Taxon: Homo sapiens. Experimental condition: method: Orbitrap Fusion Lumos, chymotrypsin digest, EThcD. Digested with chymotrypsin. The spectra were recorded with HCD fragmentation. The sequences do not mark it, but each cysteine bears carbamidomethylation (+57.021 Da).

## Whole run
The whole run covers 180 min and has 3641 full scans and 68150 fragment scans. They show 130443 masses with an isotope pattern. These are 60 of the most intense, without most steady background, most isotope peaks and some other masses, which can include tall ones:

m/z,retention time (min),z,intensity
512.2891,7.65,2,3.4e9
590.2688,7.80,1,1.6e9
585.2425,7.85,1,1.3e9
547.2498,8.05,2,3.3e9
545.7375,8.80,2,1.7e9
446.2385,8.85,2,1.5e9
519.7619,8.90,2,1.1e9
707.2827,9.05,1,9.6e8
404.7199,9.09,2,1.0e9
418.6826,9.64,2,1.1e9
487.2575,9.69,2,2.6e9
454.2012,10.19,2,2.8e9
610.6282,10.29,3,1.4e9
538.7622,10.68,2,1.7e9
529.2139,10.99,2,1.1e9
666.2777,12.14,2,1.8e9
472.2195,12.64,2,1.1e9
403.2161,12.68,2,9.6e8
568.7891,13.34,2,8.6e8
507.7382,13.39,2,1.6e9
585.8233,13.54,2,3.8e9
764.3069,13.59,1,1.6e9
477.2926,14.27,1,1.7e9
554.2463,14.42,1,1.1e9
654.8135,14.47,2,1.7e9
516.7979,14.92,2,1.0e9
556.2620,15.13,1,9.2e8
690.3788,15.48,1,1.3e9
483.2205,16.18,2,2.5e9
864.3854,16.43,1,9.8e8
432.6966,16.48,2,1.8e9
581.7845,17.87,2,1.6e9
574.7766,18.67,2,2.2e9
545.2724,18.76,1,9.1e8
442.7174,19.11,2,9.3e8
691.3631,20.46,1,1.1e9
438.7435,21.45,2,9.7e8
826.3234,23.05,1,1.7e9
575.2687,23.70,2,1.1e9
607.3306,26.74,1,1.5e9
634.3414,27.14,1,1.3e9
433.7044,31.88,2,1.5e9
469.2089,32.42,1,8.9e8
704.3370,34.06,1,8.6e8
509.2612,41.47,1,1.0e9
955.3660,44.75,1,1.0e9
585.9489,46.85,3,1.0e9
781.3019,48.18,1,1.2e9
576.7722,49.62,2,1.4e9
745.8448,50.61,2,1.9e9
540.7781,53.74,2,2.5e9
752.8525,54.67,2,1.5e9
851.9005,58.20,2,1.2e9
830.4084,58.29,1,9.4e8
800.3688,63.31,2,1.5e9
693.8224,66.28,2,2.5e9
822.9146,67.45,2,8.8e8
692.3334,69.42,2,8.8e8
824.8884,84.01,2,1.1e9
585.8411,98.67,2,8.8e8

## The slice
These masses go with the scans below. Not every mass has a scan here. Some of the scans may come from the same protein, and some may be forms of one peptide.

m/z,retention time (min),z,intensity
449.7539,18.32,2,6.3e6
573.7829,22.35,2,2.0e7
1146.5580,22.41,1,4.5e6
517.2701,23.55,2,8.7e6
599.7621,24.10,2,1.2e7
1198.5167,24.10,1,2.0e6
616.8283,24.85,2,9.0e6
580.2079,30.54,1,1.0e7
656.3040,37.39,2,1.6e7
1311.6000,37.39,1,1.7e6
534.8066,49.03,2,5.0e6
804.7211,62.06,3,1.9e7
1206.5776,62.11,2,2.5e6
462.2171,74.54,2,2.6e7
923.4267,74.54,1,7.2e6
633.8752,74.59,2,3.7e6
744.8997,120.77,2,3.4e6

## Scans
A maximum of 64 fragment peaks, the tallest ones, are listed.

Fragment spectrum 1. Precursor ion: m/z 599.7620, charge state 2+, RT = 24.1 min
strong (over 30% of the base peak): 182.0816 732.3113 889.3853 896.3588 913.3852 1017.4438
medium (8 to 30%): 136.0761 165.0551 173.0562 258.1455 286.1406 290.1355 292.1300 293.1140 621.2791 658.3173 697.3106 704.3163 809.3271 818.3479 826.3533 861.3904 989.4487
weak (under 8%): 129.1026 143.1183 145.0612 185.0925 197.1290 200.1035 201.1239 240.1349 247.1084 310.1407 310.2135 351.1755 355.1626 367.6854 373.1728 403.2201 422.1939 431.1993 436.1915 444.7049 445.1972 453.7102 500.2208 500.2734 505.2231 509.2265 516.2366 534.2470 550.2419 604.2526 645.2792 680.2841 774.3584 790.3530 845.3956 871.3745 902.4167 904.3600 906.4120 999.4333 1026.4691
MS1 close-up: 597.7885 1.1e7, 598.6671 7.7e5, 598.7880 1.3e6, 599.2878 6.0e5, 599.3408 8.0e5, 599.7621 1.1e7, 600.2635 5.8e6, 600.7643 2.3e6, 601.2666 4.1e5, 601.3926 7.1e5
Candidates: {"DGLSERCAQY": "firm, 99%"}
Source protein: Fructose-bisphosphate aldolase B (ALDOB, P05062) (or a close relative)
What each peak is:
mz,ion
136.0761,Imm-Y
145.0612,a2
173.0562,b2
182.0816,y1
200.1035,internal AQ
201.1239,internal LS
258.1455,a3
286.1406,b3
292.1300,y2-H2O
293.1140,y2-NH3
310.1407,y2
355.1626,b4-H2O
373.1728,b4
436.1915,b8-H2O^2+
445.1972,b8^2+
500.2208,b9-H2O^2+
505.2231,y8-NH3^2+
509.2265,b9^2+
516.2366,internal RCAQ
658.3173,b6
680.2841,y5-NH3
697.3106,y5
790.3530,a7
809.3271,y6-NH3
818.3479,b7
826.3533,y6
861.3904,a8
871.3745,b8-H2O
889.3853,b8
896.3588,y7-NH3
913.3852,y7
989.4487,a9
999.4333,b9-H2O
1017.4438,b9
1026.4691,y8

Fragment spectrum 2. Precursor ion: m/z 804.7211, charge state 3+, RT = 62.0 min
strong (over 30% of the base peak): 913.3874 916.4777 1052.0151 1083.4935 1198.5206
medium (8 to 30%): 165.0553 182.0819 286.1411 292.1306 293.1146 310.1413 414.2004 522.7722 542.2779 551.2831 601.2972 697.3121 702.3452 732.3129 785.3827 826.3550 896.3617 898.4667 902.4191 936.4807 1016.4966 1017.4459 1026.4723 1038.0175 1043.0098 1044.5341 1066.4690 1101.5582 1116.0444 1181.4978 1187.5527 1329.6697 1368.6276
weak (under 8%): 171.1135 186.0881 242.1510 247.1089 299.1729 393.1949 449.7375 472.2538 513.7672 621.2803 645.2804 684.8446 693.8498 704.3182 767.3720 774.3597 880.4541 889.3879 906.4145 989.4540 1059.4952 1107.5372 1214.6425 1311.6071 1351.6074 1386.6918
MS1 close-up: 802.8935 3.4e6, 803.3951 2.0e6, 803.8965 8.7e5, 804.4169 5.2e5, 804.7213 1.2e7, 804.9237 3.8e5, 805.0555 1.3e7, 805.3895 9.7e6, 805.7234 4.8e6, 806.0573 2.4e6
Against scan 1, this peptide measures about 1213.63 Da heavier. Shared peaks include scan 1's y1, y2, y5, y6, y7 and y8. Moved by the same mass, divided by the ion's charge: that scan's b2 to 1386.6918 (b14 here), b8^2+ to 1052.0151 (b20^2+ here), b9^2+ to 1116.0444 (b21^2+ here).
Candidates: {"AGTNKETTIQGLDGLSERCAQY": "firm, 99%"}
Source protein: Fructose-bisphosphate aldolase B (ALDOB, P05062)
What each peak is:
mz,ion
171.1135,internal GL
182.0819,y1
186.0881,internal QG
242.1510,internal IQ
286.1411,internal GLD
292.1306,y2-H2O
293.1146,y2-NH3
299.1729,internal IQG
310.1413,y2
393.1949,b8-H2O^2+
414.2004,internal QGLD
449.7375,b9-H2O^2+
472.2538,b5
513.7672,b10-H2O^2+
522.7722,b10^2+
542.2779,b11-H2O^2+
551.2831,b11^2+
601.2972,b6
684.8446,b14-H2O^2+
693.8498,b14^2+
697.3121,y5
702.3452,b7
785.3827,b8-H2O
826.3550,y6
896.3617,y7-NH3
898.4667,b9-H2O
913.3874,y7
916.4777,b9
936.4807,b18^2+
1016.4966,b19^2+
1026.4723,y8
1043.0098,b20-H2O^2+
1044.5341,b10
1052.0151,b20^2+
1066.4690,y9-NH3
1083.4935,y9
1101.5582,b11
1107.5372,b21-NH3^2+
1116.0444,b21^2+
1181.4978,y10-NH3
1198.5206,y10
1214.6425,b12
1311.6071,y11
1329.6697,b13
1351.6074,y12-NH3
1368.6276,y12
1386.6918,b14

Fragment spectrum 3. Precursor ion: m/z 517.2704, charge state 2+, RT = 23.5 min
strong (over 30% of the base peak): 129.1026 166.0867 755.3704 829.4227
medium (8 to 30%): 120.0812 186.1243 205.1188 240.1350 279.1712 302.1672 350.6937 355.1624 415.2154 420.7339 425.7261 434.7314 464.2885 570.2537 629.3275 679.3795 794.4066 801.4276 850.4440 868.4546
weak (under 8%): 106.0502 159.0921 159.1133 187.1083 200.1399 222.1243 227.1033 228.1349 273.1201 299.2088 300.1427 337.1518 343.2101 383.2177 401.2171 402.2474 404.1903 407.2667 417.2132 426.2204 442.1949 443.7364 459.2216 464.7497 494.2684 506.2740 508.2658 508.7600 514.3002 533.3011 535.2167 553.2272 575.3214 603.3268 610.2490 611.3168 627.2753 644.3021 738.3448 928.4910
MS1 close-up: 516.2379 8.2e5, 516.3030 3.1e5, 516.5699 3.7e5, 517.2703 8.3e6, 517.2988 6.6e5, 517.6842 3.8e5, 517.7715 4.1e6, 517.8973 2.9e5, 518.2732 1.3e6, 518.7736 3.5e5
Candidates: {"[-17.0265]-QKDSQGKLF": "firm, 99%"}
Source protein: Fructose-bisphosphate aldolase B (ALDOB, P05062)
What each peak is:
mz,ion
120.0812,Imm-F
166.0867,y1
186.1243,internal GK
222.1243,b2-H2O
240.1350,b2
273.1201,internal SQG
279.1712,y2
299.2088,internal GKL
337.1518,b3-H2O
355.1624,b3
401.2171,internal SQGK
407.2667,y3
425.7261,b8-H2O^2+
426.2204,b8-NH3^2+
434.7314,b8^2+
442.1949,b4
459.2216,internal KDSQ
464.2885,y4
508.2658,precursor-H2O^2+
508.7600,precursor-NH3^2+
553.2272,b5-NH3
570.2537,b5
575.3214,y5-NH3
610.2490,b6-NH3
627.2753,b6
679.3795,y6
738.3448,b7-NH3
755.3704,b7
794.4066,y7
850.4440,b8-H2O
868.4546,b8

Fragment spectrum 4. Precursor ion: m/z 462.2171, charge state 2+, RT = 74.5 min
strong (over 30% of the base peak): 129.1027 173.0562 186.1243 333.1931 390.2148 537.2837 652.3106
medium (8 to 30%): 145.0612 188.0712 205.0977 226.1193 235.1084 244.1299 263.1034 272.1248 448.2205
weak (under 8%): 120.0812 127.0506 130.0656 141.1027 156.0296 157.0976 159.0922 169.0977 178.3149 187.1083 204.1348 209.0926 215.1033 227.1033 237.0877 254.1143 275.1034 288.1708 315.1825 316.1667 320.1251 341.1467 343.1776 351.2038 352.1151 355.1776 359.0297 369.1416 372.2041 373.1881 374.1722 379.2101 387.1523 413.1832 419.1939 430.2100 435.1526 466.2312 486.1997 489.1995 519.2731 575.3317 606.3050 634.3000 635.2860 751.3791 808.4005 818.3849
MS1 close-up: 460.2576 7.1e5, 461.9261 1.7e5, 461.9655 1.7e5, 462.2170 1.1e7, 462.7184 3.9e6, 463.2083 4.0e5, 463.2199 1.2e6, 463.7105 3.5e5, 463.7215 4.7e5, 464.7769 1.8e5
Candidates: {"DGVDFGKW": "firm, 99%"}
Source protein: Fructose-bisphosphate aldolase B (ALDOB, P05062)
What each peak is:
mz,ion
120.0812,Imm-F
129.1027,internal GV-CO
145.0612,a2
157.0976,internal GV
159.0922,Imm-W
173.0562,b2
186.1243,internal GK
187.1083,internal VD-CO
205.0977,y1
215.1033,internal VD
235.1084,internal DF-CO
244.1299,a3
254.1143,b3-H2O
263.1034,internal DF
272.1248,b3
315.1825,y2-H2O
316.1667,y2-NH3
320.1251,internal DFG
333.1931,y2
369.1416,b4-H2O
372.2041,y3-H2O
373.1881,y3-NH3
387.1523,b4
390.2148,y3
419.1939,internal GVDF
448.2205,internal DFGK
519.2731,y4-H2O
537.2837,y4
634.3000,y5-H2O
635.2860,y5-NH3
652.3106,y5
751.3791,y6
808.4005,y7

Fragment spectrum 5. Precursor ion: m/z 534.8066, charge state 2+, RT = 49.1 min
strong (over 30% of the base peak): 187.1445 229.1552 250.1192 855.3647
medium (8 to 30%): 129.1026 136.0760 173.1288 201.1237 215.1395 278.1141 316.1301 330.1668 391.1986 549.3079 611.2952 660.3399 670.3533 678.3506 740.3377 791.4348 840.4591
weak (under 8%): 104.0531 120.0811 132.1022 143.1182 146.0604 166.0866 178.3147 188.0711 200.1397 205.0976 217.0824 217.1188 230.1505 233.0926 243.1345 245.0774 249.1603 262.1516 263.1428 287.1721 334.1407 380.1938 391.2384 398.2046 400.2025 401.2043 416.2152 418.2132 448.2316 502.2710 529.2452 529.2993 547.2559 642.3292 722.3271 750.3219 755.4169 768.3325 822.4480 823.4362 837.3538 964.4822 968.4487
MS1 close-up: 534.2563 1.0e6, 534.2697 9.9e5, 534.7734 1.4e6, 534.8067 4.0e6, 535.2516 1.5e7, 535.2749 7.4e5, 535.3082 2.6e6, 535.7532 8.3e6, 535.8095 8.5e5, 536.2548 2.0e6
Candidates: unknown

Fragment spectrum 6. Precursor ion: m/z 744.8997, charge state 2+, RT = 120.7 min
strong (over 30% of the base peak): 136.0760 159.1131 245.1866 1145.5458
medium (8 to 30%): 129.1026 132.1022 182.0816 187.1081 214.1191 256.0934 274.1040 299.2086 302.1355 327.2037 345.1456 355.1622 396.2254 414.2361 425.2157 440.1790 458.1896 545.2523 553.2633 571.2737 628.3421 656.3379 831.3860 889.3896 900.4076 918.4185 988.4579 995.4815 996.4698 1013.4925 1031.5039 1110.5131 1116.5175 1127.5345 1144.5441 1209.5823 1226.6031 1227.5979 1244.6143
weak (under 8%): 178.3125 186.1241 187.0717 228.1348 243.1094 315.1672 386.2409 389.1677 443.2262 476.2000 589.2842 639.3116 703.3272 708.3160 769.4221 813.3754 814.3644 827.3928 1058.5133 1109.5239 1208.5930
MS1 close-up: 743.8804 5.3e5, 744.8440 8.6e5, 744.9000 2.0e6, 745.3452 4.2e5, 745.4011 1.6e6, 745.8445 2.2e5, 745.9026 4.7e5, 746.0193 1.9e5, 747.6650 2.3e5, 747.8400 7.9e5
Candidates: {"SVDSSINQSIGGVIL": "firm, 99%"}
Source protein: Fructose-bisphosphate aldolase B (ALDOB, P05062)
What each peak is:
mz,ion
132.1022,y1
159.1131,a2
187.1081,b2
214.1191,internal GGV
228.1348,internal IN
243.1094,internal NQ
245.1866,y2
302.1355,b3
315.1672,internal SIN
327.2037,internal IGGV
389.1677,b4
443.2262,internal SINQ
458.1896,b5-H2O
476.2000,b5
571.2737,b6-H2O
589.2842,b6
703.3272,b7
813.3754,b8-H2O
814.3644,b8-NH3
831.3860,b8
900.4076,b9-H2O
918.4185,b9
1013.4925,b10-H2O
1031.5039,b10
1127.5345,b12-H2O
1145.5458,b12
1226.6031,b13-H2O
1227.5979,b13-NH3
1244.6143,b13
Probable second peptide in the scan: DASVQVKACAGGYY, charge 2, m/z 744.84; its peaks: y1 182.0816, b2 187.0717, b3 274.1040, y2 345.1456, y8 889.3896, y9 988.4579, y10 1116.5175, b12 1144.5441

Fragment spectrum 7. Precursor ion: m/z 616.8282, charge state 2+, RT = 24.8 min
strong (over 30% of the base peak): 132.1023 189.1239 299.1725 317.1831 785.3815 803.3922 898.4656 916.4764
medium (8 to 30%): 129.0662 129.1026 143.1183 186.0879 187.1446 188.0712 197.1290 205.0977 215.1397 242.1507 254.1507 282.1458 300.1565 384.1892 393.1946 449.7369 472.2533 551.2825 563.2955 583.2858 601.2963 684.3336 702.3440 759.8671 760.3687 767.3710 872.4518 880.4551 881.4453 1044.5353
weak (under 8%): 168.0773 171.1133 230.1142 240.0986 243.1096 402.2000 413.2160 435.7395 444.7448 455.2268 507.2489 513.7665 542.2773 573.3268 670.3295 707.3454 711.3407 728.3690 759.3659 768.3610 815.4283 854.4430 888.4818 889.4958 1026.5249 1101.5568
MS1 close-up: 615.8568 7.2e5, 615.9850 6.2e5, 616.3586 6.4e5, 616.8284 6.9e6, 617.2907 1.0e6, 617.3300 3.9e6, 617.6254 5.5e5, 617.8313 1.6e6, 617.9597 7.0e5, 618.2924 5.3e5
Against scan 2, the neutral mass is about 1179.50 Da lighter. The peaks in common include scan 2's b5, b6, b7, b9, b10, b11 and b11^2+. Moved by the same mass: scan 2's y11 to 132.1023 (y1 here), y12 to 189.1239 (y2 here).
Candidates: {"AGTNKETTIQGL": "firm, 99%"}
Source protein: Fructose-bisphosphate aldolase B (ALDOB, P05062)
What each peak is:
mz,ion
129.0662,b2
132.1023,y1
171.1133,y2-H2O
186.0879,internal QG
187.1446,internal TI-CO
189.1239,y2
197.1290,internal TI-H2O
215.1397,internal TI
230.1142,b3
242.1507,internal IQ
299.1725,y3-H2O
300.1565,y3-NH3
317.1831,y3
393.1946,b8-H2O^2+
402.2000,b8^2+
449.7369,b9-H2O^2+
455.2268,b5-NH3
472.2533,b5
513.7665,b10-H2O^2+
542.2773,b11-H2O^2+
551.2825,b11^2+
583.2858,b6-H2O
601.2963,b6
684.3336,b7-H2O
702.3440,b7
785.3815,b8-H2O
803.3922,b8
888.4818,a9
889.4958,y8
898.4656,b9-H2O
916.4764,b9
1026.5249,b10-H2O
1044.5353,b10
1101.5568,b11

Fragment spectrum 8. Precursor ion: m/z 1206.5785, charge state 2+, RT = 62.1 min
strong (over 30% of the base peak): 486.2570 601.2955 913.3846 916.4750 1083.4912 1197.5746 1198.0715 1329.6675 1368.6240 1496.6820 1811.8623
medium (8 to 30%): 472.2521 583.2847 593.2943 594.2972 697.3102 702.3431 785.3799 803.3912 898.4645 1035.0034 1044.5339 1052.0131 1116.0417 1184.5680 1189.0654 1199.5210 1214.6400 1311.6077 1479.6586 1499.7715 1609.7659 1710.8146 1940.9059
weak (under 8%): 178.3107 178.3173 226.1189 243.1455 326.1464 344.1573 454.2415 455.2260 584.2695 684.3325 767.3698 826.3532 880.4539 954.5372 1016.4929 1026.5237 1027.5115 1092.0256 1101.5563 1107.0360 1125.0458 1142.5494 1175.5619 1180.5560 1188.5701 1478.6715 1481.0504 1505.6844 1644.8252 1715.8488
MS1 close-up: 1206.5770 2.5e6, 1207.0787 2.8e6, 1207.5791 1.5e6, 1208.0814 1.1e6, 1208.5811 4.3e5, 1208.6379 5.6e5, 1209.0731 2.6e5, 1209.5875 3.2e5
The same neutral mass as scan 2, in a different charge state and at about the same time. The peaks in common include that scan's b20^2+, b21^2+, y5, y6, y7, y9, y11 and y12.
Candidates: {"AGTNKETTIQGLDGLSERCAQY": "firm, 99%"}
Source protein: Fructose-bisphosphate aldolase B (ALDOB, P05062)
What each peak is:
mz,ion
243.1455,internal NK
326.1464,b4-H2O
344.1573,b4
454.2415,b5-H2O
455.2260,b5-NH3
472.2521,b5
583.2847,b6-H2O
584.2695,b6-NH3
601.2955,b6
684.3325,b7-H2O
697.3102,y5
702.3431,b7
785.3799,b8-H2O
803.3912,b8
826.3532,y6
898.4645,b9-H2O
913.3846,y7
916.4750,b9
1016.4929,b19^2+
1026.5237,b10-H2O
1027.5115,b10-NH3
1035.0034,y18^2+
1044.5339,b10
1052.0131,b20^2+
1083.4912,y9
1092.0256,y19^2+
1101.5563,b11
1107.0360,b21-H2O^2+
1116.0417,b21^2+
1142.5494,y20^2+
1197.5746,precursor-H2O^2+
1198.0715,precursor-NH3^2+
1214.6400,b12
1311.6077,y11
1329.6675,b13
1368.6240,y12
1478.6715,y13-H2O
1479.6586,y13-NH3
1496.6820,y13
1499.7715,b15
1609.7659,y14
1710.8146,y15
1715.8488,b17
1811.8623,y16
1940.9059,y17

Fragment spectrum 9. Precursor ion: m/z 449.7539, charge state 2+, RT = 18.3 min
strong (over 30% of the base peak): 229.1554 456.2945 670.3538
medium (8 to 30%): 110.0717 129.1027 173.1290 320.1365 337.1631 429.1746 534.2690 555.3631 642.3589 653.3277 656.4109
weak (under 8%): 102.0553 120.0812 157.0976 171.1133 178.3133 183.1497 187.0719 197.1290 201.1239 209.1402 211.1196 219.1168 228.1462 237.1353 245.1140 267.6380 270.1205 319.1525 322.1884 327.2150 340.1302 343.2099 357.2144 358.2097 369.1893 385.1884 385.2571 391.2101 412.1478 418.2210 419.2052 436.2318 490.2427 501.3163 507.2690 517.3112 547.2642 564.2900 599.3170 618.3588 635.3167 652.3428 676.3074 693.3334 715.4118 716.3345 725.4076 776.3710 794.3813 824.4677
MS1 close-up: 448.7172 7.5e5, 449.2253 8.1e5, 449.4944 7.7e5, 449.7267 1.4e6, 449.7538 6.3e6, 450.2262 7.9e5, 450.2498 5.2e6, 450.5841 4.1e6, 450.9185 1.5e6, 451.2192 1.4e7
Candidates: {"KLDQGGAPL": "tentative, 55%", "another sequence or form": "tentative, 45%"}
Source protein: Fructose-bisphosphate aldolase B (ALDOB, P05062), if the peptide is right
What each peak is:
mz,ion
229.1554,y2
357.2144,b3
599.3170,b6
642.3589,a7
652.3428,b7-H2O
653.3277,b7-NH3
670.3538,b7

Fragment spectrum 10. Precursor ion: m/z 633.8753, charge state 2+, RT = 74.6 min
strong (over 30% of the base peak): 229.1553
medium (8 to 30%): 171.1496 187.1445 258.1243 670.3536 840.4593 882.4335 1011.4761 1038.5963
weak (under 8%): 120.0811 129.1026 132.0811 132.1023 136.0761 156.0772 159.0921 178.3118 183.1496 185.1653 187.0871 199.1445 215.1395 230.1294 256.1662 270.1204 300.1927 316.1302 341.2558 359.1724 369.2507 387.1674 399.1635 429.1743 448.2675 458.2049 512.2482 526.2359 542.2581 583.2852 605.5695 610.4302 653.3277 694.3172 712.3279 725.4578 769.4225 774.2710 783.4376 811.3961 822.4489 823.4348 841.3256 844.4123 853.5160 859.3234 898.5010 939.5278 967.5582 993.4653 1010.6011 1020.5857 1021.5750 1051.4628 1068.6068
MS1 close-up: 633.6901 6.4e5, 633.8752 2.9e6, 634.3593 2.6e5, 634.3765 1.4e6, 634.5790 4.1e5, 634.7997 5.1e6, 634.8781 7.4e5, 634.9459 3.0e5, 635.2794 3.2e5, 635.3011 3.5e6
Candidates: {"VVGIKLDQGGAPL": "firm, 99%"}
Source protein: Fructose-bisphosphate aldolase B (ALDOB, P05062)
What each peak is:
mz,ion
132.1023,y1
171.1496,a2
199.1445,b2
229.1553,y2
256.1662,b3
300.1927,y3
341.2558,a4
369.2507,b4
610.4302,b6
725.4578,b7
853.5160,b8
898.5010,y9
967.5582,b10
1010.6011,a11
1020.5857,b11-H2O
1021.5750,b11-NH3
1038.5963,b11
1068.6068,y11

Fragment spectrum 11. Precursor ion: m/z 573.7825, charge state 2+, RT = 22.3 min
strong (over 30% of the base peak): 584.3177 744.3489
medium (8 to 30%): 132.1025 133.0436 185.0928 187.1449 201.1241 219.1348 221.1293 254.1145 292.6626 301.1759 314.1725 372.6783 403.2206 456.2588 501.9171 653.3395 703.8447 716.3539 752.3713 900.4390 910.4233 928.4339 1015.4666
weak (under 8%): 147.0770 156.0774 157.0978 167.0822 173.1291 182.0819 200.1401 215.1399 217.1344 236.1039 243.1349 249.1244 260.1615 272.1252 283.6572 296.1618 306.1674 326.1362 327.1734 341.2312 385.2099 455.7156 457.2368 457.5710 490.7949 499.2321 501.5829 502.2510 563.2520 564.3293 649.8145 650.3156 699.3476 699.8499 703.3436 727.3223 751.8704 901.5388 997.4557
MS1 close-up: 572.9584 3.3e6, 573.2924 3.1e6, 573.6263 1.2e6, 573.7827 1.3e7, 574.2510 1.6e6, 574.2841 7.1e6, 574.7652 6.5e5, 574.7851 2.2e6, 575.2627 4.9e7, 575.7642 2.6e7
Candidates: {"RIADQCPSSL": "firm, 99%"}
Source protein: Fructose-bisphosphate aldolase B (ALDOB, P05062)
What each peak is:
mz,ion
132.1025,y1
133.0436,Imm-C(cam)
157.0978,internal PS-CO
167.0822,internal PS-H2O
185.0928,internal PS
201.1241,y2-H2O
219.1348,y2
254.1145,internal PSS-H2O
272.1252,internal PSS
283.6572,b5-H2O^2+
292.6626,b5^2+
306.1674,y3
341.2312,b3
372.6783,b6^2+
385.2099,y4-H2O
403.2206,y4
455.7156,b8-H2O^2+
456.2588,b4
499.2321,b9-H2O^2+
563.2520,y5
584.3177,b5
716.3539,a6
727.3223,b6-NH3
744.3489,b6
900.4390,a8
910.4233,b8-H2O
928.4339,b8
997.4557,b9-H2O
1015.4666,b9

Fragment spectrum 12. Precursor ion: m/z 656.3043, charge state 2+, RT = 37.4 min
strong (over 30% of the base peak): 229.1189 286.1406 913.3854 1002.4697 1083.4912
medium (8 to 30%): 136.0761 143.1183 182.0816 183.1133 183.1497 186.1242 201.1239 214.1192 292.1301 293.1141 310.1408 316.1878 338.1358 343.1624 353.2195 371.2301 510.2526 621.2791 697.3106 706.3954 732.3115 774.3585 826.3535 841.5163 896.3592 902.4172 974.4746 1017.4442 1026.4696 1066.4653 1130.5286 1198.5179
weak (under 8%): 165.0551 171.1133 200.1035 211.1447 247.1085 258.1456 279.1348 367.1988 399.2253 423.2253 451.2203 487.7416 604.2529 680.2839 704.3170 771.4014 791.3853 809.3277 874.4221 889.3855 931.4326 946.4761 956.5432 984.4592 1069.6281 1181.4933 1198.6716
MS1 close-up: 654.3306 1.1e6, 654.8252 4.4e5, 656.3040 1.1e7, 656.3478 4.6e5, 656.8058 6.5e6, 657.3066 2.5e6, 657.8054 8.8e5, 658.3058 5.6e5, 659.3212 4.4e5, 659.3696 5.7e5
Against scan 1, this peptide measures about 113.08 Da heavier. Shared peaks include scan 1's y1, y2, y5, y6, y7 and y8. Moved by the same mass: that scan's b2 to 286.1406 (b3 here), b3 to 399.2253 (b4 here), b6 to 771.4014 (b7 here), b7 to 931.4326 (b8 here), b8 to 1002.4697 (b9 here).
Candidates: {"LDGLSERCAQY": "firm, 99%"}
Source protein: Fructose-bisphosphate aldolase B (ALDOB, P05062) (or a close relative)
What each peak is:
mz,ion
136.0761,Imm-Y
143.1183,internal GL-CO
171.1133,internal GL
182.0816,y1
200.1035,internal AQ
201.1239,a2
229.1189,b2
258.1456,a3
286.1406,b3
292.1301,y2-H2O
293.1141,y2-NH3
310.1408,y2
371.2301,a4
399.2253,b4
680.2839,y5-NH3
697.3106,y5
771.4014,b7
809.3277,y6-NH3
826.3535,y6
896.3592,y7-NH3
913.3854,y7
931.4326,b8
974.4746,a9
984.4592,b9-H2O
1002.4697,b9
1026.4696,y8
1066.4653,y9-NH3
1083.4912,y9
1130.5286,b10
1181.4933,y10-NH3
1198.5179,y10

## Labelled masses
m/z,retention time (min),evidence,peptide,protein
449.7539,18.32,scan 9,KLDQGGAPL (uncertain),"ALDOB, if the peptide is right"
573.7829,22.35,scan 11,RIADQCPSSL,ALDOB
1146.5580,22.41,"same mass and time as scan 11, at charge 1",RIADQCPSSL,ALDOB
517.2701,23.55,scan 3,[-17.0265]-QKDSQGKLF,ALDOB
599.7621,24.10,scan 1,DGLSERCAQY,ALDOB (or a close relative)
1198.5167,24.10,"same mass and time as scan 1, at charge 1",DGLSERCAQY,ALDOB (or a close relative)
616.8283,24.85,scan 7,AGTNKETTIQGL,ALDOB
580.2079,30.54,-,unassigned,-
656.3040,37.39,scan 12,LDGLSERCAQY,ALDOB (or a close relative)
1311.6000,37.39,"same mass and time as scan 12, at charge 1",LDGLSERCAQY,ALDOB (or a close relative)
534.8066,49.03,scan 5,unassigned,-
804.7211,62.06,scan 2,AGTNKETTIQGLDGLSERCAQY,ALDOB
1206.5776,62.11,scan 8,AGTNKETTIQGLDGLSERCAQY,ALDOB
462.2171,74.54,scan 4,DGVDFGKW,ALDOB
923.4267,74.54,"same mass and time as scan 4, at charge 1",DGVDFGKW,ALDOB
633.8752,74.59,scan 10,VVGIKLDQGGAPL,ALDOB
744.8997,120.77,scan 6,SVDSSINQSIGGVIL,ALDOB

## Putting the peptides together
- Scans 1, 2, 3, 4, 6, 7, 8, 10, 11 and 12: 9 peptides of Fructose-bisphosphate aldolase B (ALDOB, P05062). These scans cover residues 65-79, 86-94, 104-138, 141-148 and 153-162 of its 364 residues. 2 of the peptides could also come from a close relative. Scan 9 may belong here too.